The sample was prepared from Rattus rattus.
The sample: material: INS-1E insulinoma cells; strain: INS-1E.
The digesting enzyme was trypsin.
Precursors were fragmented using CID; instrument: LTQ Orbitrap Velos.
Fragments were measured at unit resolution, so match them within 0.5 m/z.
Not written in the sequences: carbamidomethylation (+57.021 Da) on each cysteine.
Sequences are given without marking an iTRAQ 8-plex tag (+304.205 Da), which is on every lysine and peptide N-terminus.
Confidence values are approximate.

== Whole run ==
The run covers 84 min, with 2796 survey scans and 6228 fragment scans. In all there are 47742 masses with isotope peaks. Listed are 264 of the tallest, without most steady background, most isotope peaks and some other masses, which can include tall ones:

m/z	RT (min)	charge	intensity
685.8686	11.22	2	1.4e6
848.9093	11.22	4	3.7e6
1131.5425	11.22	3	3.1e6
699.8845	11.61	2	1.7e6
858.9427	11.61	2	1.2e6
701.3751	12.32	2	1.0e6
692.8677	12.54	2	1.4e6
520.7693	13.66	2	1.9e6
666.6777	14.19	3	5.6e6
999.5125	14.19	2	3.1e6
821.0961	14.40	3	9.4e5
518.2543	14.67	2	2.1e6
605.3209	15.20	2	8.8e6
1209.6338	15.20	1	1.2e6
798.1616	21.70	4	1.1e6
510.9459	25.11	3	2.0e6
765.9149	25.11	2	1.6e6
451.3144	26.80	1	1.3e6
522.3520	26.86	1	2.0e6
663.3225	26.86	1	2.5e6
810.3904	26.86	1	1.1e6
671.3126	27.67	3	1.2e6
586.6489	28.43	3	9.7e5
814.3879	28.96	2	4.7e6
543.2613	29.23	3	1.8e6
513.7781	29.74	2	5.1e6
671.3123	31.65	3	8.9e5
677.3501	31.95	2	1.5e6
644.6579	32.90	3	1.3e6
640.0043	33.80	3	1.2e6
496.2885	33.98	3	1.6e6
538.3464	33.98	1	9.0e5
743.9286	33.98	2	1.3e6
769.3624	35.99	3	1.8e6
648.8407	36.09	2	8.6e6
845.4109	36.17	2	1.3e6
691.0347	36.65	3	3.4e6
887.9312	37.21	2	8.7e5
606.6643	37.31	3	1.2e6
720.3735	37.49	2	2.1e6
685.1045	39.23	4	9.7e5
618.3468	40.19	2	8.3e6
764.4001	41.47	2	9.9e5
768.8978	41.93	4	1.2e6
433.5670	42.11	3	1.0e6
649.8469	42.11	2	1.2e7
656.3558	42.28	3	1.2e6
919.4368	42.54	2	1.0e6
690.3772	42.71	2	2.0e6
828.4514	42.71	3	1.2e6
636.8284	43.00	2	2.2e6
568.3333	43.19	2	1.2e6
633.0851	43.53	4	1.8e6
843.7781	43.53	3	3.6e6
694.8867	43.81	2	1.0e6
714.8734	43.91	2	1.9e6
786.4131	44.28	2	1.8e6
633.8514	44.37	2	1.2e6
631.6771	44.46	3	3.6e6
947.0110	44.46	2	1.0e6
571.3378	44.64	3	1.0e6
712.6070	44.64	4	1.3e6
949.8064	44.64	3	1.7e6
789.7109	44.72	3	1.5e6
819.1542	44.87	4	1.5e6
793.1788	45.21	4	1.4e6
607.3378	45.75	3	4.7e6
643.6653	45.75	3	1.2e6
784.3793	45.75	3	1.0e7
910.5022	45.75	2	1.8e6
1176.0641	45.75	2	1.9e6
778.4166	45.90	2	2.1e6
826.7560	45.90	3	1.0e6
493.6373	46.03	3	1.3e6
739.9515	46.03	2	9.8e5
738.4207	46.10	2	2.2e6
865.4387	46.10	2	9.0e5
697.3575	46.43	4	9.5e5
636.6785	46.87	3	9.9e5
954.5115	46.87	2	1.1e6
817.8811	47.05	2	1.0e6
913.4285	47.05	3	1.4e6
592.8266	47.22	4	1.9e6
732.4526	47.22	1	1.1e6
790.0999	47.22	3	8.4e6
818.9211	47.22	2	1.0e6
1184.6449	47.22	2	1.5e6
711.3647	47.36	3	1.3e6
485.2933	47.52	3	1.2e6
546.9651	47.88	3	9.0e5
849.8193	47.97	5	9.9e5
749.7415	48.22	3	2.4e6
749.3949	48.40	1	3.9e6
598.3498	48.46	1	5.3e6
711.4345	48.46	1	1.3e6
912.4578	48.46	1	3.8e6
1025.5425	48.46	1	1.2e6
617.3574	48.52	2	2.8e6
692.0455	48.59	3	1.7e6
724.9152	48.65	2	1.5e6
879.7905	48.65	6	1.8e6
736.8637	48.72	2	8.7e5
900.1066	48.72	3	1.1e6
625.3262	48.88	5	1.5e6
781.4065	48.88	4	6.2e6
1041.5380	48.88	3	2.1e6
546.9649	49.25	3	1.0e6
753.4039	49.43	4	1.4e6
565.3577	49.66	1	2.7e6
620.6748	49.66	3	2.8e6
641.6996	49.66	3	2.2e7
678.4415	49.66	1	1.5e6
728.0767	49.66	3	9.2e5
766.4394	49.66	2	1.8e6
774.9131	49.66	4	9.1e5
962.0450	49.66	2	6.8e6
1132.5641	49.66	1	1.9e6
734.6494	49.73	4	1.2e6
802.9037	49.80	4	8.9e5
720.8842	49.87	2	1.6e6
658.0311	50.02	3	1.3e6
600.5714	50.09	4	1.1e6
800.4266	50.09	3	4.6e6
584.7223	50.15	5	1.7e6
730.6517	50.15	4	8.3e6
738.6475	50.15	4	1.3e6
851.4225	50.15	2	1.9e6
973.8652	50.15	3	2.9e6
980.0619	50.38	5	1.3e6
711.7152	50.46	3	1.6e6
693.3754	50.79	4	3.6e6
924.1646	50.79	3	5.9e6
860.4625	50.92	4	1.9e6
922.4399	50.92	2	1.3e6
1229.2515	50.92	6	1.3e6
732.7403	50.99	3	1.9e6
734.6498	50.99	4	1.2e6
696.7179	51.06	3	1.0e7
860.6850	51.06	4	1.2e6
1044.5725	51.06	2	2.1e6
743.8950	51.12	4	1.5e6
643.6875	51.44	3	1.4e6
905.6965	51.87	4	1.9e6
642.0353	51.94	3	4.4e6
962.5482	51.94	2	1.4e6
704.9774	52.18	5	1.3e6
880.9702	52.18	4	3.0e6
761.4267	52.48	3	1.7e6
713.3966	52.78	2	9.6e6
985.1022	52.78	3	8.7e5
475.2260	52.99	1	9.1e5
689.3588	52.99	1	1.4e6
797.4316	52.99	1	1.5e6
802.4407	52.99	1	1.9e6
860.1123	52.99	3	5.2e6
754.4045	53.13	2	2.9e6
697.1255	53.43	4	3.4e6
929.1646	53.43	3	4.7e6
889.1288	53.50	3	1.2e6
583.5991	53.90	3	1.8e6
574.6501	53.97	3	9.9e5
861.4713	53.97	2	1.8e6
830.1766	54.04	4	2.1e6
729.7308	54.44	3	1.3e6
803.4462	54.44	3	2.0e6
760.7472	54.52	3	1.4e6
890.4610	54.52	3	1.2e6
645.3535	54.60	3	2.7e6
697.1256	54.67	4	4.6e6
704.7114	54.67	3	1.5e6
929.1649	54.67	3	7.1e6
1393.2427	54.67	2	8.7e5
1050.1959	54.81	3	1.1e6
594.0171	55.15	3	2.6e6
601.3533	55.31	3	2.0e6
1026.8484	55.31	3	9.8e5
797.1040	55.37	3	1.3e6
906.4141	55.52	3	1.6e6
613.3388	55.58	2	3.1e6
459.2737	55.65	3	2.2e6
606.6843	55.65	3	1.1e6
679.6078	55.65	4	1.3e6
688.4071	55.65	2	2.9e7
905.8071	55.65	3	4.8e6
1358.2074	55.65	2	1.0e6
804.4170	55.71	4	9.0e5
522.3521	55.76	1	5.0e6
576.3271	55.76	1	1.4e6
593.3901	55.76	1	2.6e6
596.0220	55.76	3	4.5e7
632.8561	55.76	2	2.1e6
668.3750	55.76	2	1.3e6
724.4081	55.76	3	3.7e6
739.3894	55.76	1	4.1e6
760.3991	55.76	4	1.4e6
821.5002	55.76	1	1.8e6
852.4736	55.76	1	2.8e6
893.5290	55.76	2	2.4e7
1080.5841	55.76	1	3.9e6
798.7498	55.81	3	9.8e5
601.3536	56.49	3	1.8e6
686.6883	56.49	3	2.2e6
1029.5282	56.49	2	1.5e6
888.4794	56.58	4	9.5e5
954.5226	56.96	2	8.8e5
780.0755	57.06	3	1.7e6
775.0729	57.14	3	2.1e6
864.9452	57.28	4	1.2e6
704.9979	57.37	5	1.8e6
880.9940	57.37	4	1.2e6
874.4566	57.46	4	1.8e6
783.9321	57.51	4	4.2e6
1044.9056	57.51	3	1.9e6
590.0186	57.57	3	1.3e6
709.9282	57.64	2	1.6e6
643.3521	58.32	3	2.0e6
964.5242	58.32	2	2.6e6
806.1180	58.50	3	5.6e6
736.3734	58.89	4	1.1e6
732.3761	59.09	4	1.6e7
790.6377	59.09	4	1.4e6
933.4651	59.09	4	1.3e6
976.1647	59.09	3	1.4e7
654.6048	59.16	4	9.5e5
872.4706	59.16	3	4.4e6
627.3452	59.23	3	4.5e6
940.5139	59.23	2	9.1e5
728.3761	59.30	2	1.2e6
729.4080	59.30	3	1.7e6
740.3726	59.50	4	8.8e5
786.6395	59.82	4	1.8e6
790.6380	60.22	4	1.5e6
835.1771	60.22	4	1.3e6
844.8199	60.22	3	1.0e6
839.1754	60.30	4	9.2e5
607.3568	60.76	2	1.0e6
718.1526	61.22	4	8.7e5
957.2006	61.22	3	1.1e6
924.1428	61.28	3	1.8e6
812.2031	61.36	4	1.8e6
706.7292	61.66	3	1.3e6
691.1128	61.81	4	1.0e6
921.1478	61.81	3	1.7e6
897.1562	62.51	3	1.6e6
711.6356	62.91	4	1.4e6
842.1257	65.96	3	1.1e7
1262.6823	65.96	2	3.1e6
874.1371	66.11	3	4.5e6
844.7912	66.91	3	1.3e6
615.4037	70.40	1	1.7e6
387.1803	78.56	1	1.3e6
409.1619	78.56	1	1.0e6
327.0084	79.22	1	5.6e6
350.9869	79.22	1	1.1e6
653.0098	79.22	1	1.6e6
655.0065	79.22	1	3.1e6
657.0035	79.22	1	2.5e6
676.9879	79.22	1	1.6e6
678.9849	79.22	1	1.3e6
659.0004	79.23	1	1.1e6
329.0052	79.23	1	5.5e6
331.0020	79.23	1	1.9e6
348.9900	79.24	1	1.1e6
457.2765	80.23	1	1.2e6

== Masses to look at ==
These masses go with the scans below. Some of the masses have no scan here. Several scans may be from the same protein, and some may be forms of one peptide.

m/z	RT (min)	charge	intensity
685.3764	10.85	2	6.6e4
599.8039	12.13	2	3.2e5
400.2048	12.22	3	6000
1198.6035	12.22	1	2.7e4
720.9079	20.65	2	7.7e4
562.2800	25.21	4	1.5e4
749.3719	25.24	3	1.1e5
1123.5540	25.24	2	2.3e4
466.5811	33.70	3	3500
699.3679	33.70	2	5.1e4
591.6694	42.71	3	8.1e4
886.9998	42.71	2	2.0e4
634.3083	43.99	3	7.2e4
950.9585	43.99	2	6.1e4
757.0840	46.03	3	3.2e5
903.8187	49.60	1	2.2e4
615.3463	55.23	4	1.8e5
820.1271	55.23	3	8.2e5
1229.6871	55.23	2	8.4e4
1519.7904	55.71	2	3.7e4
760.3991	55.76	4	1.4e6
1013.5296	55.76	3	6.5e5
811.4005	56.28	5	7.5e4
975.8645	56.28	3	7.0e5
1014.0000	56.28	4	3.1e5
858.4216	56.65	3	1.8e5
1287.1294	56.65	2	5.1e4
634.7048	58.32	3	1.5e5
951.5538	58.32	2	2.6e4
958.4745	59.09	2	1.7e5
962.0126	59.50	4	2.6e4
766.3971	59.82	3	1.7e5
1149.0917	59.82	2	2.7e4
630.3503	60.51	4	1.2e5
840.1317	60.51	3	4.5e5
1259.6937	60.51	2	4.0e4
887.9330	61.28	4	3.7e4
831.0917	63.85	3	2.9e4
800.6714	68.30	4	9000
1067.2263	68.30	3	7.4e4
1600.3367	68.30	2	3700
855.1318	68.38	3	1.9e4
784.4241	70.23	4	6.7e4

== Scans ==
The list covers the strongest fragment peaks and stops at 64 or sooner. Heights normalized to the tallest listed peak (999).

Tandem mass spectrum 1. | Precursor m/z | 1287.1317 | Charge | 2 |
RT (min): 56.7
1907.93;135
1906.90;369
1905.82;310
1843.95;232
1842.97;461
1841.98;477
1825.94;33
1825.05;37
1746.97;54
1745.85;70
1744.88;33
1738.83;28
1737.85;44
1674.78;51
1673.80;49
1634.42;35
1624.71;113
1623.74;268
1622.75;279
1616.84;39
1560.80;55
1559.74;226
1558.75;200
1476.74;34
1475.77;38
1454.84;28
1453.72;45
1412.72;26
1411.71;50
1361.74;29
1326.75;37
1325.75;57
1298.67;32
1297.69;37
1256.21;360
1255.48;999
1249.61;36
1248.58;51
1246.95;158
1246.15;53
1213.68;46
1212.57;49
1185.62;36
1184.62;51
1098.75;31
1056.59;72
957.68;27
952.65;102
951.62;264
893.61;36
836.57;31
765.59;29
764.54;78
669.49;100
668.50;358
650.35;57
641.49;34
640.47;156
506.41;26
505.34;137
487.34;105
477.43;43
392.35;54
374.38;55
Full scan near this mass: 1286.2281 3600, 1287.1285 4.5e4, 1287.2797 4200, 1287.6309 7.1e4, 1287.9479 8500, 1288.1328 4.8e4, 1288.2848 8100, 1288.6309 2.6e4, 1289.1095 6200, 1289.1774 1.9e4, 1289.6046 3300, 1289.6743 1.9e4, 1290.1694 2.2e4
Best hit: SLYPADFNIQYEM(+15.99)YTIER
Estimated confidence: confident, 99%
Source protein: Integrator complex subunit 10 (Ints10, A0ABK0M081, Rattus norvegicus)
Fragment ions: 392.35 [b1]; 477.43 [a2]; 487.34 [b2-H2O]; 505.34 [b2]; 506.41 [b2 isotope]; 640.47 [a3]; 650.35 [b3-H2O]; 668.50 [b3]; 669.49 [b3 isotope]; 836.57 [b5]; 951.62 [b6]; 952.65 [b6 isotope]; 1184.62 [a8]; 1212.57 [b8]; 1213.68 [b8 isotope]; 1248.58 [y9]; 1249.61 [y9 isotope]; 1297.69 [a9]; 1325.75 [b9]; 1326.75 [b9 isotope]; 1361.74 [y10]; 1453.72 [b10]; 1454.84 [b10 isotope]; 1475.77 [y11]; 1476.74 [y11 isotope]; 1616.84 [b11]; 1622.75 [y12]; 1623.74 [y12 isotope]; 1737.85 [y13]; 1738.83 [y13 isotope]; 1745.85 [b12]; 1746.97 [b12 isotope]; 1905.82 [y15]; 1906.90 [y15 isotope]

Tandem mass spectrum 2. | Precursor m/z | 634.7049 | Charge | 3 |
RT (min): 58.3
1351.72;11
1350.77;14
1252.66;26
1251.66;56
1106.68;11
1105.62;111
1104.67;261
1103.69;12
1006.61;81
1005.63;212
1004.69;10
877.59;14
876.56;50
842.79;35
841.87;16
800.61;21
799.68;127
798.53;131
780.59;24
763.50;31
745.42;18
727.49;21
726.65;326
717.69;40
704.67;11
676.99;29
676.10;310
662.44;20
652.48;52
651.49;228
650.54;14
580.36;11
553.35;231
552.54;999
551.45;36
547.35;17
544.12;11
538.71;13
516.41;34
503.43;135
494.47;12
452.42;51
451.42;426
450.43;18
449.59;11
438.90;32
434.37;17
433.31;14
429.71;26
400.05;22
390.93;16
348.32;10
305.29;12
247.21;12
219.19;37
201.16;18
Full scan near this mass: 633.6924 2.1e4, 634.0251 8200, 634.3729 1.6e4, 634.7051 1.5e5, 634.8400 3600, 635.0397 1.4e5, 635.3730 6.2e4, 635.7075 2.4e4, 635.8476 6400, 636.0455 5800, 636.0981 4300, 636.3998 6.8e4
Best hit: ELDTIEVFVTK
Estimated confidence: confident, 99%
Source protein: Alpha/beta hydrolase domain-containing protein 17A (Abhd17a, Q5XIJ5, Rattus norvegicus)
Fragment ions: 400.05 [y4++]; 429.71 [b5-H2O++]; 438.90 [b5++]; 451.42 [y1]; 452.42 [y1 isotope]; 503.43 [b6++]; 547.35 [b2]; 552.54 [y2]; 553.35 [y2 isotope]; 651.49 [y3]; 652.48 [y3 isotope]; 662.44 [b3]; 676.10 [b9++]; 717.69 [b10-H2O++]; 726.65 [b10++]; 763.50 [b4]; 780.59 [y4-H2O]; 798.53 [y4]; 876.56 [b5]; 877.59 [b5 isotope]; 1005.63 [b6]; 1006.61 [b6 isotope]; 1104.67 [b7]; 1105.62 [b7 isotope]; 1251.66 [b8]; 1252.66 [b8 isotope]; 1350.77 [b9]; 1351.72 [b9 isotope]

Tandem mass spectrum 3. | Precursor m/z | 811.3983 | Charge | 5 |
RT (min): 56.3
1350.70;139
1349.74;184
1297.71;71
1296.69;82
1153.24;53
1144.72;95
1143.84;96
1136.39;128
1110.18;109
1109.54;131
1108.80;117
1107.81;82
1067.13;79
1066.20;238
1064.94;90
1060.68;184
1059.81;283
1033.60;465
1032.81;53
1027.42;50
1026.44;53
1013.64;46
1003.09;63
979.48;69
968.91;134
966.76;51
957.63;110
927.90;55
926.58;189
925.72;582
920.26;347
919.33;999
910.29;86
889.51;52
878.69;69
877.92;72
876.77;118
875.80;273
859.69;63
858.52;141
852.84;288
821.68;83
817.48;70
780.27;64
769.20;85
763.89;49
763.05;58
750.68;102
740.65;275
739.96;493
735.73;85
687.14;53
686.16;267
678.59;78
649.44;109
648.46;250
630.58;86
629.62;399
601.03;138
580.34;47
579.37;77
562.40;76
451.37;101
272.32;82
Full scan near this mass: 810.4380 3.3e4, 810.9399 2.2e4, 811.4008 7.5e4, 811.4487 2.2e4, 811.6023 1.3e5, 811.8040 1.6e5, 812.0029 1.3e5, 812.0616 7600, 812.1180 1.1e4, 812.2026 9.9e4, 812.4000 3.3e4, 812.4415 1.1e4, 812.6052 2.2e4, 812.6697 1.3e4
Best hit: EVDPLVYNM(+15.99)SHEDPGNVSYSEIGGLSEQIRELR
Estimated confidence: probable, 90%
Source protein: 26S proteasome regulatory subunit 10B (Psmc6, A6KDZ6, Rattus norvegicus)
Fragment ions: 601.03 [y10++]; 629.62 [y11++]; 648.46 [b3]; 649.44 [b3 isotope]; 686.16 [y12++]; 735.73 [y20+++]; 750.68 [y13++]; 858.52 [b5]; 859.69 [b5 isotope]; 875.80 [y15++]; 919.33 [y16++]; 925.72 [b13++]; 957.63 [b6]; 968.91 [y17++]; 1013.64 [y8-NH3]; 1059.81 [b16++]; 1066.20 [y28+++]; 1143.84 [y9 or b18-H2O++]

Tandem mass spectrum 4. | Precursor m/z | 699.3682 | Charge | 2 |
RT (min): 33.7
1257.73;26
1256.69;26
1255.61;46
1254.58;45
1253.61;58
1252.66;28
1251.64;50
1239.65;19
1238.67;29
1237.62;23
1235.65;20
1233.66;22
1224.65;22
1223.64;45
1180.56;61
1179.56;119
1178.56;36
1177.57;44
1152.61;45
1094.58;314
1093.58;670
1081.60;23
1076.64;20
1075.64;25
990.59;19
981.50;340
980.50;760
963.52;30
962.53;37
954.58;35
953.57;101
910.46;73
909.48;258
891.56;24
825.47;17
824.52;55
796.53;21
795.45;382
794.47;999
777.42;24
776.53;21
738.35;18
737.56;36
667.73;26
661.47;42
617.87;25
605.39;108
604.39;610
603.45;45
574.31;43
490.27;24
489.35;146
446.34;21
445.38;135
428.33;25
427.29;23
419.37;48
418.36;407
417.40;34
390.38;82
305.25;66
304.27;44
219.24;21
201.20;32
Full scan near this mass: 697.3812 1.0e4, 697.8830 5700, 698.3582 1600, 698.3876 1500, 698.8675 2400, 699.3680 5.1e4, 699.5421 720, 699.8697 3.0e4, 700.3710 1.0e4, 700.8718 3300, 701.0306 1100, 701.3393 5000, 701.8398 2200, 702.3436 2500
Best hit: IADGYEQAAR
Estimated confidence: confident, 99%
Source protein: T-complex protein 1 subunit epsilon (Cct5, Q68FQ0, Rattus norvegicus)
Fragment ions: 390.38 [a1]; 418.36 [b1]; 419.37 [b1 isotope]; 427.29 [y4-H2O]; 428.33 [y4-NH3]; 445.38 [y4]; 446.34 [y4 isotope]; 489.35 [b2]; 490.27 [b2 isotope]; 574.31 [y5]; 604.39 [b3]; 605.39 [b3 isotope]; 661.47 [b4]; 737.56 [y6]; 777.42 [y7-NH3]; 794.47 [y7]; 795.45 [y7 isotope]; 824.52 [b5]; 825.47 [b5 isotope]; 909.48 [y8]; 910.46 [y8 isotope]; 953.57 [b6]; 954.58 [b6 isotope]; 962.53 [y9-H2O]; 980.50 [y9]; 981.50 [y9 isotope]; 1081.60 [b7]; 1152.61 [b8]; 1223.64 [b9]; 1224.65 [b9 isotope]

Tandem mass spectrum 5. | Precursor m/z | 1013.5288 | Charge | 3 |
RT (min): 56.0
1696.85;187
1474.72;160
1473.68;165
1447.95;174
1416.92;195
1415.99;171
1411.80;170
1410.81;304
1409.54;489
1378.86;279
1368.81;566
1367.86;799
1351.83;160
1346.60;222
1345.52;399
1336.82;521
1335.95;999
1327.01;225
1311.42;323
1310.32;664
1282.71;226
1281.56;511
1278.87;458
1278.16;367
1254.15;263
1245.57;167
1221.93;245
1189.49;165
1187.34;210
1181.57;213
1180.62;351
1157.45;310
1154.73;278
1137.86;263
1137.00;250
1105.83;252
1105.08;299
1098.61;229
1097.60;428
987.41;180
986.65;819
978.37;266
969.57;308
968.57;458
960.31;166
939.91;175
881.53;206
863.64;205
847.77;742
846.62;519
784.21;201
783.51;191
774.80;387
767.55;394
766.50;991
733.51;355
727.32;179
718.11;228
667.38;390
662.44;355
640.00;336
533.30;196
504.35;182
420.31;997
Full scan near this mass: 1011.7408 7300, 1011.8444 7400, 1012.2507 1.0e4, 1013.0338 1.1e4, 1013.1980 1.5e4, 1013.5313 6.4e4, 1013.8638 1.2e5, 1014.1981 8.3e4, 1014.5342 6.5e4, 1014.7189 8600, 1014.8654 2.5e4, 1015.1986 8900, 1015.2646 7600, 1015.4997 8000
Best hit: DIEALKSSLQTM(+15.99)ESDVYTEVR
Estimated confidence: confident, 99%
Source protein: Cytoskeleton-associated protein 4 (Ckap4, D3ZH41, Rattus norvegicus)
Fragment ions: 420.31 [b1]; 504.35 [y4]; 533.30 [b2]; 640.00 [b6++]; 662.44 [b3]; 667.38 [y5]; 727.32 [b8++]; 733.51 [b4]; 766.50 [y6]; 767.55 [y6 isotope]; 783.51 [b9++]; 846.62 [b5]; 847.77 [b10++]; 881.53 [y7]; 968.57 [y8]; 969.57 [y8 isotope]; 1097.60 [y9]; 1098.61 [y9 isotope]; 1137.00 [b15++]; 1189.49 [y18++]; 1278.87 [b6]; 1310.32 [y20++]; 1473.68 [y12]; 1474.72 [y12 isotope]

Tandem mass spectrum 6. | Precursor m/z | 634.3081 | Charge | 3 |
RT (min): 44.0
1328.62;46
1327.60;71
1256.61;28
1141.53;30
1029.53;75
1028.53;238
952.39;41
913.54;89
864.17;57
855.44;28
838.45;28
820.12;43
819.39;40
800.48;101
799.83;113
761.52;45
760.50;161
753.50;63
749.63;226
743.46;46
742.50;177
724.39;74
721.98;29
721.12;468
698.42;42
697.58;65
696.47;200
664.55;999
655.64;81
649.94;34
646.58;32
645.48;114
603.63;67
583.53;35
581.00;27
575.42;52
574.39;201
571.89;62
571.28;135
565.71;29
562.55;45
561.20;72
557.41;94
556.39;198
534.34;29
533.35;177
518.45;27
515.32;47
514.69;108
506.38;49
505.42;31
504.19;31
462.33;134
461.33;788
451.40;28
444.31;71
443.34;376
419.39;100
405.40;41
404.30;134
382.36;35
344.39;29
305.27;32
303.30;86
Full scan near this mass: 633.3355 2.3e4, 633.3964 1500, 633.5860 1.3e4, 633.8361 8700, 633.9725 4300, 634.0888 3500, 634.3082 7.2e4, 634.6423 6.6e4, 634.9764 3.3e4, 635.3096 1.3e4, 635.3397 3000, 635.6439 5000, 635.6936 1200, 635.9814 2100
Best hit: NNYGCDLDALGTGAR
Estimated confidence: confident, 99%
Source protein: Neuralized-like protein 4 (Neurl4, D4A198, Rattus norvegicus)
Fragment ions: 303.30 [y3]; 404.30 [y4]; 405.40 [y4 isotope]; 419.39 [b1]; 443.34 [y5-H2O]; 461.33 [y5]; 462.33 [y5 isotope]; 505.42 [a2]; 533.35 [b2]; 534.34 [b2 isotope]; 556.39 [y6-H2O]; 571.28 [b7++]; 574.39 [y6]; 575.42 [y6 isotope]; 645.48 [y7]; 646.58 [y7 isotope]; 655.64 [b9-H2O++]; 664.55 [b9++]; 696.47 [b3]; 697.58 [b3 isotope]; 721.12 [b10++]; 749.63 [b11++]; 753.50 [b4]; 760.50 [y8]; 761.52 [y8 isotope]; 799.83 [b12++]; 864.17 [b14++]; 913.54 [b5]; 1028.53 [b6]; 1029.53 [b6 isotope]; 1141.53 [b7]; 1256.61 [b8]; 1327.60 [b9]; 1328.62 [b9 isotope]

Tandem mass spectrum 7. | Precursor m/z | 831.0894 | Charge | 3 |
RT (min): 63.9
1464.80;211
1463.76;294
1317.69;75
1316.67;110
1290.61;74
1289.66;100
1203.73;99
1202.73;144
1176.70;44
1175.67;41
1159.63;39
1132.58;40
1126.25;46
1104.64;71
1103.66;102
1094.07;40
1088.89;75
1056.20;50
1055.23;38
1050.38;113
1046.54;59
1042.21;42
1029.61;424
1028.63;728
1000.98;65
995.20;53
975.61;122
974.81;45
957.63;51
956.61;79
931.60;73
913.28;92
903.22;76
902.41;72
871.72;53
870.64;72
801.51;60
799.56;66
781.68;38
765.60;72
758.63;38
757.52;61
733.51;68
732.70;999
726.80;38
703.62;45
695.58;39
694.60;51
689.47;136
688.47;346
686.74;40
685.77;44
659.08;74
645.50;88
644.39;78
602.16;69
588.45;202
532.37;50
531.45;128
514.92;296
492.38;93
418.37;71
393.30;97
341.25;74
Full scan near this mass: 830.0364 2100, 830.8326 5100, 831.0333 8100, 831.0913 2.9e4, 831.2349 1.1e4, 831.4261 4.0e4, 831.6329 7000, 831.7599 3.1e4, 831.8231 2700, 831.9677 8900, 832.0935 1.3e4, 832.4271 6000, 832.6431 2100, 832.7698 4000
Best hit: LLYDM(+15.99)FVNFPDQPVVW(+31.99)R
Estimated confidence: probable, 85%
Source protein: Integrator complex subunit 10 (Ints10, A0ABK0M081, Rattus norvegicus)
Fragment ions: 393.30 [y2]; 418.37 [b1]; 492.38 [y3]; 514.92 [y8++]; 531.45 [b2]; 532.37 [b2 isotope]; 588.45 [y9++]; 645.50 [y10++]; 659.08 [b8++]; 688.47 [y5]; 689.47 [y5 isotope]; 694.60 [b3]; 732.70 [b9++]; 799.56 [y6-NH3]; 931.60 [y7]; 956.61 [b5]; 957.63 [b5 isotope]; 1028.63 [y8]; 1029.61 [y8 isotope]; 1050.38 [b15++]; 1103.66 [b6]; 1104.64 [b6 isotope]; 1175.67 [y9]; 1202.73 [b7]; 1203.73 [b7 isotope]; 1289.66 [y10]; 1290.61 [y10 isotope]; 1316.67 [b8]; 1317.69 [b8 isotope]; 1463.76 [b9]; 1464.80 [b9 isotope]

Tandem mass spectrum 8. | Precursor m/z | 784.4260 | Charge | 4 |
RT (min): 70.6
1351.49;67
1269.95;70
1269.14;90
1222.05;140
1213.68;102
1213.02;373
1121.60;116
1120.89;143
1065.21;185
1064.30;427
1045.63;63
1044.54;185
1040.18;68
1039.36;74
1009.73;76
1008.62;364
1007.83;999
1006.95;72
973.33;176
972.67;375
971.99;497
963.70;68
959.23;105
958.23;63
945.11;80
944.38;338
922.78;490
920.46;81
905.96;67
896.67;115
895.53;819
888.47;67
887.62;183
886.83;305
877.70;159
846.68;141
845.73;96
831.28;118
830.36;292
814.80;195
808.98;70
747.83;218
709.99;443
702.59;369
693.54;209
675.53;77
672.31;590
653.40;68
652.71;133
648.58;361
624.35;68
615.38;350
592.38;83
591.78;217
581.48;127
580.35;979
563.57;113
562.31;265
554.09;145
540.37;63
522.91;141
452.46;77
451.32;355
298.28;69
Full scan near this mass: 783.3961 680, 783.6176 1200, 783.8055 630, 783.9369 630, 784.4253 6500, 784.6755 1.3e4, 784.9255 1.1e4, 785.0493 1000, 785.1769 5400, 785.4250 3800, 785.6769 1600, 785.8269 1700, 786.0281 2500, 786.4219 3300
Best hit: EHEQTDPYVQQIAVAILDSLEK
Estimated confidence: confident, 99%
Source protein: Zyg-11 family member B, cell cycle regulator (Zyg11b, F1M8P2, Rattus norvegicus)
Fragment ions: 451.32 [y1]; 452.46 [y1 isotope]; 522.91 [b6++]; 562.31 [y2-H2O or b7-H2O++]; 580.35 [y2]; 581.48 [y2 isotope]; 652.71 [b8++]; 672.31 [a3]; 675.53 [y3-H2O]; 693.54 [y3]; 702.59 [b9++]; 830.36 [b11++]; 886.83 [b12++]; 895.53 [y5]; 896.67 [y5 isotope]; 922.78 [b13++]; 971.99 [b14++]; 1007.83 [b15++]; 1008.62 [y6]; 1009.73 [y6 isotope]; 1044.54 [b6]; 1045.63 [b6 isotope]; 1064.30 [b16++]; 1120.89 [b17++]; 1121.60 [y7]; 1222.05 [b19++]; 1269.14 [b20-H2O++]; 1351.49 [y21++]

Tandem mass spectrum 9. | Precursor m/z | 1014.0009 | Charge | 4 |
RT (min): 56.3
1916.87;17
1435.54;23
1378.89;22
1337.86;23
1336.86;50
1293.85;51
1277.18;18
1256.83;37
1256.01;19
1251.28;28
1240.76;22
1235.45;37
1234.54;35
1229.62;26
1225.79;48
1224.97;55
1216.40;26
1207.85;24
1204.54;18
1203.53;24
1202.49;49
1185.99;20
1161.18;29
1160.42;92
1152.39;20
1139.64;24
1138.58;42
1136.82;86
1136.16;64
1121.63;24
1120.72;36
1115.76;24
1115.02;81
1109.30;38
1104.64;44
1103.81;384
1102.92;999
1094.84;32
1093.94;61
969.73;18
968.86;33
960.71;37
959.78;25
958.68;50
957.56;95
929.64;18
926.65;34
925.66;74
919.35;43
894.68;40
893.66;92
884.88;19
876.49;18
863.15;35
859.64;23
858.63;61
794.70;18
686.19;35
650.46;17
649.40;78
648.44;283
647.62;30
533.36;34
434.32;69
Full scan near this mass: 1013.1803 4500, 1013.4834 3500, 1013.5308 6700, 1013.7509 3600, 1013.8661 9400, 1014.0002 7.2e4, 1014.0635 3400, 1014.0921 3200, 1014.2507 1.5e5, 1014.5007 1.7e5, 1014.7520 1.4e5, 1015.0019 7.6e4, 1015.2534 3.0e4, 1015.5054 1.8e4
Same neutral mass as scan 3, at another charge and at about the same time. Recurring here: that scan's b3, b5, b6, y16++ and y17++.
Best hit: EVDPLVYNM(+15.99)SHEDPGNVSYSEIGGLSEQIRELR
Estimated confidence: confident, 99%
Source protein: 26S proteasome regulatory subunit 10B (Psmc6, A6KDZ6, Rattus norvegicus)
Fragment ions: 434.32 [b1]; 533.36 [b2]; 648.44 [b3]; 649.40 [b3 isotope]; 858.63 [b5]; 859.64 [b5 isotope]; 919.35 [y16++]; 957.56 [b6]; 958.68 [b6 isotope]; 968.86 [y17++]; 1102.92 [y20++]; 1109.30 [b17++]; 1120.72 [b7]; 1121.63 [b7 isotope]; 1136.16 [y30+++]; 1160.42 [y21++]; 1240.76 [y11-NH3]; 1336.86 [y24++]

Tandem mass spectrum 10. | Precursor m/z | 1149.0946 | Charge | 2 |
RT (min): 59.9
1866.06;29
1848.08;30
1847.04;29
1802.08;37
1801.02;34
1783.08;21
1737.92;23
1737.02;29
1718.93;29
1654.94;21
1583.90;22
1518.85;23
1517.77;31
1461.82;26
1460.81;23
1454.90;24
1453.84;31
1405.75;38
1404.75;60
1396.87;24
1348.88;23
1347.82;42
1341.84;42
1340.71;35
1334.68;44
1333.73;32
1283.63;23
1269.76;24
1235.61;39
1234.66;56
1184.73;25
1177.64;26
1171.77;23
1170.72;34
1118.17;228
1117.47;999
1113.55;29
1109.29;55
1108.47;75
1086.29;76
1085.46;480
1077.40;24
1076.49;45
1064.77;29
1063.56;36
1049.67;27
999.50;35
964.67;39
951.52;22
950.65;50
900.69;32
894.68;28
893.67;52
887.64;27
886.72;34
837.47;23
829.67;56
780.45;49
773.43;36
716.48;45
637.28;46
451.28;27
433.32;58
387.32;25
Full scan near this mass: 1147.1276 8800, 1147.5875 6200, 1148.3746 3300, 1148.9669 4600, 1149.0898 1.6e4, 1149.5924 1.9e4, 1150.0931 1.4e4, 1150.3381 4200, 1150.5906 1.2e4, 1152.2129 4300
Best hit: QM(+15.99)AEIAVNAVLTVADM(+15.99)ER
Estimated confidence: probable, 90%
Source protein: T-complex protein 1 subunit epsilon (Cct5, Q68FQ0, Rattus norvegicus)
Fragment ions: 433.32 [b1]; 451.28 [y3]; 637.28 [y5]; 780.45 [b4]; 837.47 [y7]; 893.67 [b5]; 894.68 [b5 isotope]; 950.65 [y8]; 951.52 [y8 isotope]; 964.67 [b6]; 1049.67 [y9]; 1063.56 [b7]; 1177.64 [b8]; 1234.66 [y11]; 1235.61 [y11 isotope]; 1333.73 [y12]; 1347.82 [b10]; 1348.88 [b10 isotope]; 1404.75 [y13]; 1405.75 [y13 isotope]; 1460.81 [b11]; 1461.82 [b11 isotope]; 1517.77 [y14]; 1518.85 [y14 isotope]

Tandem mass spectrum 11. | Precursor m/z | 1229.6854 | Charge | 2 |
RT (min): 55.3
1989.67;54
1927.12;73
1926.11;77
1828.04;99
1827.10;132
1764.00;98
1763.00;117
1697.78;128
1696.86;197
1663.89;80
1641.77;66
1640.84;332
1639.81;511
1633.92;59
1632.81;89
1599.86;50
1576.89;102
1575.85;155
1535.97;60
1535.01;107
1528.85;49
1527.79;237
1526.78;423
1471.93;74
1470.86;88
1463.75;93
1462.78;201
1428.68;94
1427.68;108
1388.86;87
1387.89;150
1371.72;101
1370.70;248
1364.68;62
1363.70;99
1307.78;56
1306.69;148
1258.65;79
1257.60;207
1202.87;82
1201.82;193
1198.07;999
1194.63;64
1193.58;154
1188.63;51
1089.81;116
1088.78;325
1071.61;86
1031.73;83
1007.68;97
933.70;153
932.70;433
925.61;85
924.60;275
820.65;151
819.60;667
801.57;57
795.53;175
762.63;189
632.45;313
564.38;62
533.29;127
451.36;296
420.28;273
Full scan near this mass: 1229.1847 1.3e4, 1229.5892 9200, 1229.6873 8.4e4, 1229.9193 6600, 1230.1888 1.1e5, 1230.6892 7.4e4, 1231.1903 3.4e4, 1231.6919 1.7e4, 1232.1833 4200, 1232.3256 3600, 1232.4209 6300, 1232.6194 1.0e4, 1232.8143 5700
Best hit: DIVYEM(+15.99)GELGVLGPTIK
Estimated confidence: confident, 99%
Source protein: Glutaryl-CoA dehydrogenase, mitochondrial (Gcdh, A6IY64, Rattus norvegicus)
Fragment ions: 420.28 [b1]; 451.36 [y1]; 533.29 [b2]; 564.38 [y2]; 632.45 [b3]; 762.63 [y4]; 795.53 [b4]; 801.57 [y5-H2O]; 819.60 [y5]; 820.65 [y5 isotope]; 924.60 [b5]; 925.61 [b5 isotope]; 932.70 [y6]; 933.70 [y6 isotope]; 1031.73 [y7]; 1071.61 [b6]; 1088.78 [y8]; 1089.81 [y8 isotope]; 1201.82 [y9]; 1202.87 [y9 isotope]; 1257.60 [b8]; 1258.65 [b8 isotope]; 1370.70 [b9]; 1371.72 [b9 isotope]; 1387.89 [y11]; 1388.86 [y11 isotope]; 1427.68 [b10]; 1428.68 [b10 isotope]; 1526.78 [b11]; 1527.79 [b11 isotope]; 1535.01 [y12]; 1535.97 [y12 isotope]; 1639.81 [b12]; 1640.84 [b12 isotope]; 1663.89 [y13]; 1696.86 [b13]; 1697.78 [b13 isotope]; 1827.10 [y14]; 1828.04 [y14 isotope]; 1926.11 [y15]; 1927.12 [y15 isotope]

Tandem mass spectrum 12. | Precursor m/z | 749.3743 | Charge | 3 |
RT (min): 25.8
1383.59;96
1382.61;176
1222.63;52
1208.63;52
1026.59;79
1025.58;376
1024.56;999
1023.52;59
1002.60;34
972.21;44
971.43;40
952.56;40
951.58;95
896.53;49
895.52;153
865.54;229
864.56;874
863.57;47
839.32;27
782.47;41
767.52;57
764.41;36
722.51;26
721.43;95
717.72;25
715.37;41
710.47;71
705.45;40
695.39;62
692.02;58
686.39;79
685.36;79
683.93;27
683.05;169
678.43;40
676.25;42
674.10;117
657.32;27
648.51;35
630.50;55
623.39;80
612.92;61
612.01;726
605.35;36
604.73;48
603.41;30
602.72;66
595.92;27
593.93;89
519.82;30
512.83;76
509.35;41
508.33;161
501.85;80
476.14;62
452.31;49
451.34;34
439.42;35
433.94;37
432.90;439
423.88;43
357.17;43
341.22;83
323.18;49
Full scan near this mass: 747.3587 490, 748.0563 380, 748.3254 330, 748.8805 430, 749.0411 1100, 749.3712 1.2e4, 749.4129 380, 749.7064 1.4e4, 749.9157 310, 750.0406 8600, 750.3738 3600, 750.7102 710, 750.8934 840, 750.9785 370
Best hit: M(+15.99)NESLEPSSSPGSN(+0.98)GK
Estimated confidence: confident, 98%
Source protein: GTP-binding protein Rab-3D (Rab3d, Q63942, Rattus norvegicus)
Fragment ions: 432.90 [y6++]; 451.34 [y1]; 452.31 [b1]; 508.33 [y2]; 509.35 [y2 isotope]; 519.82 [y8++]; 612.01 [y10++]; 623.39 [y3]; 648.51 [b9++]; 678.43 [b3-NH3]; 683.05 [b10-H2O++]; 692.02 [b10++]; 695.39 [b3]; 710.47 [y4]; 764.41 [b4-H2O]; 767.52 [y5]; 782.47 [b4]; 864.56 [y6]; 865.54 [y6 isotope]; 895.52 [b5]; 896.53 [b5 isotope]; 951.58 [y7]; 952.56 [y7 isotope]; 1024.56 [b6]; 1025.58 [b6 isotope]; 1208.63 [b8]; 1222.63 [y10]; 1382.61 [b10]; 1383.59 [b10 isotope]

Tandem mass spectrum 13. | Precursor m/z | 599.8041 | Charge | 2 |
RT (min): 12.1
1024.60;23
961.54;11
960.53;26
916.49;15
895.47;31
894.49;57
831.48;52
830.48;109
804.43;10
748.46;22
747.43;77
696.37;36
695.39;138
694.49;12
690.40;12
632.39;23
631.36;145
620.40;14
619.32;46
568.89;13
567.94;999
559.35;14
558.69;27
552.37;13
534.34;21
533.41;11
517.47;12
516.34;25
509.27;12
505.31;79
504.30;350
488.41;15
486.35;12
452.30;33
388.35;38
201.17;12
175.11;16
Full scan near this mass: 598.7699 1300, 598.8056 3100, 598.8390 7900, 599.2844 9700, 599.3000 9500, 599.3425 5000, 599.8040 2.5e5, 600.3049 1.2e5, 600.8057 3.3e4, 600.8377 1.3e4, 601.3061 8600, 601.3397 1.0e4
Best hit: FQDEAER
Estimated confidence: probable, 85%
Source protein: Lebercilin (Lca5, Q5U2Y9, Rattus norvegicus)
Fragment ions: 175.11 [y1]; 452.30 [b1]; 504.30 [y4]; 505.31 [y4 isotope]; 552.37 [a2]; 619.32 [y5]; 620.40 [y5 isotope]; 695.39 [b3]; 696.37 [b3 isotope]; 747.43 [y6]; 748.46 [y6 isotope]; 895.47 [b5]; 1024.60 [b6]

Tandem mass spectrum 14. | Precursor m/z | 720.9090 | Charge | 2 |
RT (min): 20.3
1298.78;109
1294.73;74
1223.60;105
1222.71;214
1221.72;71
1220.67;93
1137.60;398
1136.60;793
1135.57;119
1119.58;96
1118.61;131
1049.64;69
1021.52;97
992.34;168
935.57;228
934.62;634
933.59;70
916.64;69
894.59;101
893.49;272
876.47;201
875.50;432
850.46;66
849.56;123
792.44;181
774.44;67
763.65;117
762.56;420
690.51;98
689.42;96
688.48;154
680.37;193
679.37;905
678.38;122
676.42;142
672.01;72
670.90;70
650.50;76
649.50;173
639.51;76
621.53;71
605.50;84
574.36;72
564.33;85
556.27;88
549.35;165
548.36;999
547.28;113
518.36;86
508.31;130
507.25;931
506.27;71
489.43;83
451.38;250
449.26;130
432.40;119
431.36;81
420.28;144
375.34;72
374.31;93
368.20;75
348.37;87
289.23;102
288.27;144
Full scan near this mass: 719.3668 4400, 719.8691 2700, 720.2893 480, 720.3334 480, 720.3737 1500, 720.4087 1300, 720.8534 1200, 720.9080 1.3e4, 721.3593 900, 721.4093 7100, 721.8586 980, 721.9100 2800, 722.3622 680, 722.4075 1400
Best hit: SN(+0.98)GDLTPK
Estimated confidence: confident, 98%
Source protein: MARCKS-related protein (Marcksl1, Q9EPH2, Rattus norvegicus)
Fragment ions: 451.38 [y1]; 507.25 [b2]; 508.31 [b2 isotope]; 547.28 [b3-NH3]; 548.36 [y2]; 549.35 [y2 isotope]; 564.33 [b3]; 649.50 [y3]; 650.50 [y3 isotope]; 679.37 [b4]; 680.37 [b4 isotope]; 762.56 [y4]; 763.65 [y4 isotope]; 774.44 [b5-H2O]; 792.44 [b5]; 875.50 [b6-H2O]; 893.49 [b6]; 894.59 [b6 isotope]; 916.64 [y6-H2O]; 934.62 [y6]; 935.57 [y6 isotope]; 1049.64 [y7]

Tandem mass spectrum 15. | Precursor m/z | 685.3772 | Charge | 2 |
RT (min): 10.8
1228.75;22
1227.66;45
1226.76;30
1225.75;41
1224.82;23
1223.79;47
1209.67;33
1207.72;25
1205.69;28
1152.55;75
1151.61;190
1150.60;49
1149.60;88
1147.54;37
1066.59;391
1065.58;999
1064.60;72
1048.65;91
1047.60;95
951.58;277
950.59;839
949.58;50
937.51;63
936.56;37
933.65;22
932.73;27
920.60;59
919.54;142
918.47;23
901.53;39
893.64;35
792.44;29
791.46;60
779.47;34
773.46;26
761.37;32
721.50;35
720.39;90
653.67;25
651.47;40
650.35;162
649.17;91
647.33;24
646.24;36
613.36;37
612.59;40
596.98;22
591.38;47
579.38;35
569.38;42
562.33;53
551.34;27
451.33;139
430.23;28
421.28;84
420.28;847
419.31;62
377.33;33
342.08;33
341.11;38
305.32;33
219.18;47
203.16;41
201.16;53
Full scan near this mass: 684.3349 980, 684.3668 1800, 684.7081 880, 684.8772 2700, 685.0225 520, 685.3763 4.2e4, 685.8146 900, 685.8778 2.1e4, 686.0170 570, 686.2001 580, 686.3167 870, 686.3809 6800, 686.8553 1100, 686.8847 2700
Best hit: N(+0.98)GNEAQK
Estimated confidence: confident, 98%
Source protein: Isovaleryl-CoA dehydrogenase, mitochondrial (Ivd, P12007, Rattus norvegicus)
Fragment ions: 420.28 [b1]; 421.28 [b1 isotope]; 451.33 [y1]; 562.33 [y2-NH3]; 579.38 [y2]; 591.38 [b3]; 650.35 [y3]; 651.47 [y3 isotope]; 720.39 [b4]; 721.50 [b4 isotope]; 773.46 [b5-H2O]; 779.47 [y4]; 791.46 [b5]; 792.44 [b5 isotope]; 893.64 [y5]; 901.53 [b6-H2O]; 919.54 [b6]; 920.60 [b6 isotope]; 950.59 [y6]; 951.58 [y6 isotope]

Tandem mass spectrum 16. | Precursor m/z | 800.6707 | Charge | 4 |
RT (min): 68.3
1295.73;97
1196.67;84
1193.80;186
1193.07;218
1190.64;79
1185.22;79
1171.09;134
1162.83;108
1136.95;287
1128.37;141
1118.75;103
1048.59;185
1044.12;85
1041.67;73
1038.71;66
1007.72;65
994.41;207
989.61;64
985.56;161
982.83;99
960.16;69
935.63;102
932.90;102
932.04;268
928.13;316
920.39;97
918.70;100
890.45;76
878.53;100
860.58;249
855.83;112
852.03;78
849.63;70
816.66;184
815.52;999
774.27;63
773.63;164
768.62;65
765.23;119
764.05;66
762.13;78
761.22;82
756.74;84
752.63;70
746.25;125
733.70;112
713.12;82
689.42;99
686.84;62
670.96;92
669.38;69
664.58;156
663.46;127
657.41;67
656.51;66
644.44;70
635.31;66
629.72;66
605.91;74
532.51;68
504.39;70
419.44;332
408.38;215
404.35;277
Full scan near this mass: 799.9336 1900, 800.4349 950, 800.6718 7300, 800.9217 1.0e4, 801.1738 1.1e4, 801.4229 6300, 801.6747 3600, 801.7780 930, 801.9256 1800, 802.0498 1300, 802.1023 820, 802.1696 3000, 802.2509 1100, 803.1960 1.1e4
Best hit: VPYPVFESNPEFLYVEGLPEGIPFR
Estimated confidence: confident, 99%
Source protein: General transcription factor II-I (Gtf2i, Q5U2Y1, Rattus norvegicus)
Fragment ions: 404.35 [b1]; 408.38 [y7++]; 419.44 [y3]; 532.51 [y4]; 664.58 [b3]; 815.52 [y7]; 816.66 [y7 isotope]; 860.58 [b5]; 932.04 [y16++]; 985.56 [y9]; 994.41 [b14++]; 1007.72 [b6]; 1118.75 [b7-H2O]; 1193.07 [b18++]; 1196.67 [y11-NH3]

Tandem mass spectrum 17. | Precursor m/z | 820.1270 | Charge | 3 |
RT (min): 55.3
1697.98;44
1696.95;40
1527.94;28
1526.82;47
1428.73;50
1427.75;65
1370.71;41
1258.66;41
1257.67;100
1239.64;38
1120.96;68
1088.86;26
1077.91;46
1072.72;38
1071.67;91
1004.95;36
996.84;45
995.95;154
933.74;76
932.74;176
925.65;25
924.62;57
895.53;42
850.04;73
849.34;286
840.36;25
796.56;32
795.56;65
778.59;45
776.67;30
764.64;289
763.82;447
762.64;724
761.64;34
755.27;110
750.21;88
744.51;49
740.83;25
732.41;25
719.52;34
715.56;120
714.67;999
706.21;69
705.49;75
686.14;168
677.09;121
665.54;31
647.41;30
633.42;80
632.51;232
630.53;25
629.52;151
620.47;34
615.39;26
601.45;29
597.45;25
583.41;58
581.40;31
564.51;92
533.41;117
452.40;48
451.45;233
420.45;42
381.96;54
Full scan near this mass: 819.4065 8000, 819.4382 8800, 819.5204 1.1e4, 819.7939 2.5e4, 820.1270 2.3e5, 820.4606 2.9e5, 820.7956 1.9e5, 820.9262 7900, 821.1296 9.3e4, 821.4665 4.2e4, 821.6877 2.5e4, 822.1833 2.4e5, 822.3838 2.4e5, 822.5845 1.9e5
The same neutral mass as scan 11, in a different charge state and at about the same time. Recurring here: that scan's b10, b11, b13, y1, y2, y4, y6 and y8.
Best hit: DIVYEM(+15.99)GELGVLGPTIK
Estimated confidence: confident, 99%
Source protein: Glutaryl-CoA dehydrogenase, mitochondrial (Gcdh, A6IY64, Rattus norvegicus)
Fragment ions: 381.96 [y4++]; 420.45 [b1]; 451.45 [y1]; 452.40 [y1 isotope]; 533.41 [b2]; 564.51 [y2]; 601.45 [y9++]; 620.47 [b8-H2O++]; 629.52 [b8++]; 632.51 [b3]; 633.42 [b3 isotope]; 665.54 [y3]; 677.09 [b9-H2O++]; 686.14 [b9++]; 705.49 [b10-H2O++]; 714.67 [b10++]; 744.51 [y4-H2O]; 755.27 [b11-H2O++]; 762.64 [y4]; 763.82 [y4 isotope]; 795.56 [b4]; 796.56 [b4 isotope]; 849.34 [b13++]; 924.62 [b5]; 925.65 [b5 isotope]; 932.74 [y6]; 933.74 [y6 isotope]; 995.95 [b16-H2O++]; 1071.67 [b6]; 1072.72 [b6 isotope]; 1088.86 [y8]; 1257.67 [b8]; 1258.66 [b8 isotope]; 1370.71 [b9]; 1427.75 [b10]; 1428.73 [b10 isotope]; 1526.82 [b11]; 1527.94 [b11 isotope]; 1696.95 [b13]; 1697.98 [b13 isotope]

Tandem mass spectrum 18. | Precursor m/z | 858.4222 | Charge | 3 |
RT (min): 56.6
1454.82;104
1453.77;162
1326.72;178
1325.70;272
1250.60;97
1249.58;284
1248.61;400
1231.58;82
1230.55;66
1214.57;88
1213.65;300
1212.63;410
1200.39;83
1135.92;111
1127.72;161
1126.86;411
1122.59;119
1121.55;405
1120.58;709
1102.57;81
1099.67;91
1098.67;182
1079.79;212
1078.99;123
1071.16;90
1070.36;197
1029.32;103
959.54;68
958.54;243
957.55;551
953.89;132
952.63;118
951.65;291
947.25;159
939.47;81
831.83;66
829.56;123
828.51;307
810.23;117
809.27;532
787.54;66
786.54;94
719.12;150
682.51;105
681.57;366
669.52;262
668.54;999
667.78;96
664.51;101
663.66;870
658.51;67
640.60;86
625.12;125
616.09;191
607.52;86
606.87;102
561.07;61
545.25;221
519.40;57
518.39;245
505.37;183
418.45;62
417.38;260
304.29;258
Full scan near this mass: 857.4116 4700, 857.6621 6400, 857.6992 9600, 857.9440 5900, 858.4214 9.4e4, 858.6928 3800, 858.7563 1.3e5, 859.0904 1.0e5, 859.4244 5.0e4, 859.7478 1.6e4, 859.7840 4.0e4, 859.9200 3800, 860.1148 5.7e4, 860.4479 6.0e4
The same neutral mass as scan 1, at another charge and at about the same time. Recurring here: that scan's b2, b3, b6, b8, b9, b10 and y9.
Best hit: SLYPADFNIQYEM(+15.99)YTIER
Estimated confidence: confident, 99%
Source protein: Integrator complex subunit 10 (Ints10, A0ABK0M081, Rattus norvegicus)
Fragment ions: 304.29 [y2]; 417.38 [y3]; 418.45 [y3 isotope]; 505.37 [b2]; 518.39 [y4]; 519.40 [y4 isotope]; 561.07 [y8++]; 625.12 [y9++]; 640.60 [a3]; 663.66 [b9++]; 668.54 [b3]; 669.52 [b3 isotope]; 681.57 [y5 or y10++]; 809.27 [b11++]; 828.51 [y6]; 829.56 [y6 isotope]; 939.47 [y7-H2O]; 947.25 [b13++]; 951.65 [b6]; 952.63 [b6 isotope]; 953.89 [y15++]; 957.55 [y7]; 958.54 [y7 isotope]; 1070.36 [b15-H2O++]; 1078.99 [b15++]; 1098.67 [b7]; 1099.67 [b7 isotope]; 1102.57 [y8-H2O]; 1120.58 [y8]; 1121.55 [y8 isotope]; 1126.86 [b16-H2O++]; 1135.92 [b16++]; 1200.39 [b17++]; 1212.63 [b8]; 1213.65 [b8 isotope]; 1230.55 [y9-H2O]; 1248.61 [y9]; 1249.58 [y9 isotope]; 1325.70 [b9]; 1326.72 [b9 isotope]; 1453.77 [b10]; 1454.82 [b10 isotope]

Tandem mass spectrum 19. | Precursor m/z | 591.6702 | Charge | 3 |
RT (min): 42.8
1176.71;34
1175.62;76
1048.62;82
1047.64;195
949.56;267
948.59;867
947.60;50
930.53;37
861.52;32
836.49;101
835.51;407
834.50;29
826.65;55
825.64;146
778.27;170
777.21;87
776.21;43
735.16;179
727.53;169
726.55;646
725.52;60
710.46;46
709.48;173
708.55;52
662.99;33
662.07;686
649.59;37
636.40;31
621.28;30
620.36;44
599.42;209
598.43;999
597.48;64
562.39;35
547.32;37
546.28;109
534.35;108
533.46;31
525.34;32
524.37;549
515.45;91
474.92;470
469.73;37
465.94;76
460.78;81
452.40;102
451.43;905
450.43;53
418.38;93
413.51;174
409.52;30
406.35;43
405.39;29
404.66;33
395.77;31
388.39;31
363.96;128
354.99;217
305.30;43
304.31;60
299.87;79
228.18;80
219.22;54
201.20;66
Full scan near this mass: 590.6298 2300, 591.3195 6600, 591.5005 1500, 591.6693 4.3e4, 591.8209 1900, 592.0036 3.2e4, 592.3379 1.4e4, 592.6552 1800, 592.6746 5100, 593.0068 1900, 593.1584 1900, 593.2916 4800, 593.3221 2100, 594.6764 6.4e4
Best hit: TQN(+0.98)GEIVQFK
Estimated confidence: confident, 98%
Source protein: Disco-interacting protein 2 homolog B (Dip2b, A0ABK0M0J6, Rattus norvegicus)
Fragment ions: 299.87 [y2++]; 363.96 [y3++]; 406.35 [b1]; 413.51 [y4++]; 418.38 [b5++]; 451.43 [y1]; 452.40 [y1 isotope]; 465.94 [b6-H2O++]; 474.92 [b6++]; 515.45 [b7-H2O++]; 524.37 [b7++]; 534.35 [b2 or y6++]; 598.43 [y2]; 599.42 [y2 isotope]; 620.36 [y8++]; 662.07 [b9++]; 708.55 [y3-H2O]; 709.48 [y3-NH3]; 710.46 [y3-NH3 isotope]; 726.55 [y3]; 727.53 [y3 isotope]; 825.64 [y4]; 826.65 [y4 isotope]; 835.51 [b5]; 836.49 [b5 isotope]; 930.53 [b6-H2O]; 948.59 [b6]; 949.56 [b6 isotope]; 1047.64 [b7]; 1048.62 [b7 isotope]; 1175.62 [b8]; 1176.71 [b8 isotope]

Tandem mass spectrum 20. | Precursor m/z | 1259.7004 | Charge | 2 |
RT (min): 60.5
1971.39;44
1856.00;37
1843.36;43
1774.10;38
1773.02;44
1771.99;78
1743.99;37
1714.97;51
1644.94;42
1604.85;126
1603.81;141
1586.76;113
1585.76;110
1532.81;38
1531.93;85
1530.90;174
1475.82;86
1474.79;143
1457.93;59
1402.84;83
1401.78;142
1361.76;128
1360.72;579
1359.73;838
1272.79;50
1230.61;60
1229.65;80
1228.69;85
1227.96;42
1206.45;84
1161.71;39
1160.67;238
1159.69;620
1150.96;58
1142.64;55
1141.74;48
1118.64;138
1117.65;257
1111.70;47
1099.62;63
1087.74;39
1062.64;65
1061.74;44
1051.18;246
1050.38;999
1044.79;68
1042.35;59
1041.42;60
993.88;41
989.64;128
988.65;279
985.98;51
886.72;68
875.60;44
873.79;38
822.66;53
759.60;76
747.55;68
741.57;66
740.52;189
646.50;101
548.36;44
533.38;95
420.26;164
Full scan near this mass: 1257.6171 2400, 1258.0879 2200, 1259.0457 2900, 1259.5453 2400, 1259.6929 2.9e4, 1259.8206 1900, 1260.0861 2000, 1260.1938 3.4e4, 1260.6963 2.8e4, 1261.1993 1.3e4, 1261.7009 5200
Best hit: DIILREDLEELQAQYPIR
Estimated confidence: probable, 90%
Source protein: NADH-cytochrome b5 reductase 1 (Cyb5r1, Q5EB81, Rattus norvegicus)
Fragment ions: 420.26 [b1]; 533.38 [b2]; 548.36 [y4]; 646.50 [b3]; 747.55 [y6]; 759.60 [b4]; 875.60 [y7]; 988.65 [y8]; 989.64 [y8 isotope]; 1044.79 [b6]; 1050.38 [y17++]; 1099.62 [y9-H2O]; 1117.65 [y9]; 1118.64 [y9 isotope]; 1141.74 [b7-H2O]; 1142.64 [b7-NH3]; 1159.69 [b7]; 1160.67 [b7 isotope]; 1228.69 [y10-H2O]; 1272.79 [b8]; 1359.73 [y11]; 1360.72 [y11 isotope]; 1401.78 [b9]; 1402.84 [b9 isotope]; 1474.79 [y12]; 1475.82 [y12 isotope]; 1530.90 [b10]; 1531.93 [b10 isotope]; 1585.76 [y13-H2O]; 1603.81 [y13]; 1604.85 [y13 isotope]; 1743.99 [a12]; 1771.99 [b12]; 1773.02 [b12 isotope]; 1856.00 [y15-NH3]

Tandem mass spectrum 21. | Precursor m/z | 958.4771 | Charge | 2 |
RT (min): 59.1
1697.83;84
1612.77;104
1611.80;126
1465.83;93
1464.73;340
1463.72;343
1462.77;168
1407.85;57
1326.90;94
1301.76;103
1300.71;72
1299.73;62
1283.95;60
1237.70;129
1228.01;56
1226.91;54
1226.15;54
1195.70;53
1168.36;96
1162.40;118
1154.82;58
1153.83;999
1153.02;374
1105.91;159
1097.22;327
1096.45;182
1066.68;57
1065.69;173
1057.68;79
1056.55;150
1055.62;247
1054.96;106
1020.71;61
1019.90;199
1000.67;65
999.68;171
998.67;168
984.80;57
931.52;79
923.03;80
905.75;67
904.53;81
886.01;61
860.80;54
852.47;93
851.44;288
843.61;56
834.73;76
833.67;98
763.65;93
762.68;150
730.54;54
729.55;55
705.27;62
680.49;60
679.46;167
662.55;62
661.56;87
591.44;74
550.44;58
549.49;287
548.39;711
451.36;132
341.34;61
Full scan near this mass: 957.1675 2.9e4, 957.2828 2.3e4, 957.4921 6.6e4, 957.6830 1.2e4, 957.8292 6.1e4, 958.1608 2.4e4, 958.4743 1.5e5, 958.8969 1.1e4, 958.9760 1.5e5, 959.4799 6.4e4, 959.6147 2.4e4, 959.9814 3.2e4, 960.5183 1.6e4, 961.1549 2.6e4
Best hit: not identified

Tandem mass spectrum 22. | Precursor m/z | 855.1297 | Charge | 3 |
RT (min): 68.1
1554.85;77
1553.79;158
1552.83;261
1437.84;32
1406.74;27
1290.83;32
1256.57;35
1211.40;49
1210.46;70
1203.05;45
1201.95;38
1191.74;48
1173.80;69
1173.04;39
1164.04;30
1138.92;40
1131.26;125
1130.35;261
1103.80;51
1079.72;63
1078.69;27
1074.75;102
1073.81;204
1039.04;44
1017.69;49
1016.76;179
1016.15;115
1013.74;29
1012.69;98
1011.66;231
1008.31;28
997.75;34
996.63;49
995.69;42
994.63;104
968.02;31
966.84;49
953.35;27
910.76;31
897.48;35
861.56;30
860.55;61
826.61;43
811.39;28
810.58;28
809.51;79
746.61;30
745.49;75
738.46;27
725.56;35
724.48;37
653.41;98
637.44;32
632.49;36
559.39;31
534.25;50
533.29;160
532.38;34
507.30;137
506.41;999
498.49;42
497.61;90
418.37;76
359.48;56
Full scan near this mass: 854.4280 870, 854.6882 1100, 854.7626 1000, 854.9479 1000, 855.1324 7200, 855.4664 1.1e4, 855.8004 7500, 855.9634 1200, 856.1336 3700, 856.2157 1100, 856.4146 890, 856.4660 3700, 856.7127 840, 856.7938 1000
Best hit: IDVIDW(+31.99)LVFDPAQRAEALR
Estimated confidence: probable, 90%
Source protein: Nuclear pore complex protein Nup107 (Nup107, P52590, Rattus norvegicus)
Fragment ions: 418.37 [b1]; 497.61 [y9-H2O++]; 506.41 [y9++]; 533.29 [b2]; 534.25 [b2 isotope]; 559.39 [y5]; 632.49 [b3]; 637.44 [y11++]; 745.49 [b4]; 746.61 [b4 isotope]; 860.55 [b5]; 861.56 [b5 isotope]; 1011.66 [y9]; 1012.69 [y9 isotope]; 1016.15 [y17++]; 1073.81 [y18++]; 1078.69 [b6]; 1130.35 [b17-NH3++]; 1191.74 [b7]; 1290.83 [b8]; 1437.84 [b9]; 1552.83 [b10]; 1553.79 [b10 isotope]

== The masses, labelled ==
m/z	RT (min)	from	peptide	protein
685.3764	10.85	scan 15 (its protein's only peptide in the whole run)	N(+0.98)GNEAQK	Ivd (rests on one peptide)
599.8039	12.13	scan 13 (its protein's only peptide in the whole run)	FQDEAER	Lca5 (rests on one peptide)
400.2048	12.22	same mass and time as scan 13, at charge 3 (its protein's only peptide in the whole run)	FQDEAER	Lca5 (rests on one peptide)
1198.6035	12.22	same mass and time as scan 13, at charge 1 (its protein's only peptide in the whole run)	FQDEAER	Lca5 (rests on one peptide)
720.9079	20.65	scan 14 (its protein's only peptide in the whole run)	SN(+0.98)GDLTPK	Marcksl1 (rests on one peptide)
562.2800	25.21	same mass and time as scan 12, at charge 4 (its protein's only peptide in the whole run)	M(+15.99)NESLEPSSSPGSN(+0.98)GK	Rab3d (rests on one peptide)
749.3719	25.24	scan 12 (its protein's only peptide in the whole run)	M(+15.99)NESLEPSSSPGSN(+0.98)GK	Rab3d (rests on one peptide)
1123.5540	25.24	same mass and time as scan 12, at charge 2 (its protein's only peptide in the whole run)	M(+15.99)NESLEPSSSPGSN(+0.98)GK	Rab3d (rests on one peptide)
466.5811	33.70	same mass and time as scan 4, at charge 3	IADGYEQAAR	Cct5
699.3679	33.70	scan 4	IADGYEQAAR	Cct5
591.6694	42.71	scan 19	TQN(+0.98)GEIVQFK	Dip2b
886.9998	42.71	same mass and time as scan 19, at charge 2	TQN(+0.98)GEIVQFK	Dip2b
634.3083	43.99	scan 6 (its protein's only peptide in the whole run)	NNYGCDLDALGTGAR	Neurl4 (rests on one peptide)
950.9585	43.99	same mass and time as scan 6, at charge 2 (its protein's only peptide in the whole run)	NNYGCDLDALGTGAR	Neurl4 (rests on one peptide)
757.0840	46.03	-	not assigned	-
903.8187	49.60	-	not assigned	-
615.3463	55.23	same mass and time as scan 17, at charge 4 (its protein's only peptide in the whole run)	DIVYEM(+15.99)GELGVLGPTIK	Gcdh (rests on one peptide)
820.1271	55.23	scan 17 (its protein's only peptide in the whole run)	DIVYEM(+15.99)GELGVLGPTIK	Gcdh (rests on one peptide)
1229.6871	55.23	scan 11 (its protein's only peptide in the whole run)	DIVYEM(+15.99)GELGVLGPTIK	Gcdh (rests on one peptide)
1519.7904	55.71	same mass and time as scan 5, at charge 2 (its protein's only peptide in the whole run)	DIEALKSSLQTM(+15.99)ESDVYTEVR	Ckap4 (rests on one peptide)
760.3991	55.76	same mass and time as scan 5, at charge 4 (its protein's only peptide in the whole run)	DIEALKSSLQTM(+15.99)ESDVYTEVR	Ckap4 (rests on one peptide)
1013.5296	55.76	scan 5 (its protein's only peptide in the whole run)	DIEALKSSLQTM(+15.99)ESDVYTEVR	Ckap4 (rests on one peptide)
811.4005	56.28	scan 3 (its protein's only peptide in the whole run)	EVDPLVYNM(+15.99)SHEDPGNVSYSEIGGLSEQIRELR	Psmc6 (rests on one peptide)
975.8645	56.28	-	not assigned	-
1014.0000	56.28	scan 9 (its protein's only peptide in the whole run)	EVDPLVYNM(+15.99)SHEDPGNVSYSEIGGLSEQIRELR	Psmc6 (rests on one peptide)
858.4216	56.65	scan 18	SLYPADFNIQYEM(+15.99)YTIER	Ints10
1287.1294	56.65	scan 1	SLYPADFNIQYEM(+15.99)YTIER	Ints10
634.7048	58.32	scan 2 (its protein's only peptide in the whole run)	ELDTIEVFVTK	Abhd17a (rests on one peptide)
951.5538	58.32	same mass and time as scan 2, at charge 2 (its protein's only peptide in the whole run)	ELDTIEVFVTK	Abhd17a (rests on one peptide)
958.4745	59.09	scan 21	not assigned	-
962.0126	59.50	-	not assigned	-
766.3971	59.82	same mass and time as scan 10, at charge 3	QM(+15.99)AEIAVNAVLTVADM(+15.99)ER	Cct5
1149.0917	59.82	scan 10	QM(+15.99)AEIAVNAVLTVADM(+15.99)ER	Cct5
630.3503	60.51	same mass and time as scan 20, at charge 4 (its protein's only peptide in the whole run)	DIILREDLEELQAQYPIR	Cyb5r1 (rests on one peptide)
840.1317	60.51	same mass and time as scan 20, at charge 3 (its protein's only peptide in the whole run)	DIILREDLEELQAQYPIR	Cyb5r1 (rests on one peptide)
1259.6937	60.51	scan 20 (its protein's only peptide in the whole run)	DIILREDLEELQAQYPIR	Cyb5r1 (rests on one peptide)
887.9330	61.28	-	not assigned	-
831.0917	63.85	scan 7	LLYDM(+15.99)FVNFPDQPVVW(+31.99)R	Ints10
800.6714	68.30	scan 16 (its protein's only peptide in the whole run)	VPYPVFESNPEFLYVEGLPEGIPFR	Gtf2i (rests on one peptide)
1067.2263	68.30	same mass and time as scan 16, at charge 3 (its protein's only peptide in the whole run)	VPYPVFESNPEFLYVEGLPEGIPFR	Gtf2i (rests on one peptide)
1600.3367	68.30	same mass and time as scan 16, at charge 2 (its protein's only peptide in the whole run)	VPYPVFESNPEFLYVEGLPEGIPFR	Gtf2i (rests on one peptide)
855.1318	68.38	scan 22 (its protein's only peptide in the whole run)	IDVIDW(+31.99)LVFDPAQRAEALR	Nup107 (rests on one peptide)
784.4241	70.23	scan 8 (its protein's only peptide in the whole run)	EHEQTDPYVQQIAVAILDSLEK	Zyg11b (rests on one peptide)

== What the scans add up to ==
- Scans 1, 7 and 18: 2 peptides of Integrator complex subunit 10 (Ints10, A0ABK0M081, Rattus norvegicus). These scans cover residues 87-104 and 115-131 of its 815 residues.
- Scans 4 and 10: 2 peptides of T-complex protein 1 subunit epsilon (Cct5, Q68FQ0, Rattus norvegicus). These scans cover residues 133-142 and 184-201 of its 541 residues.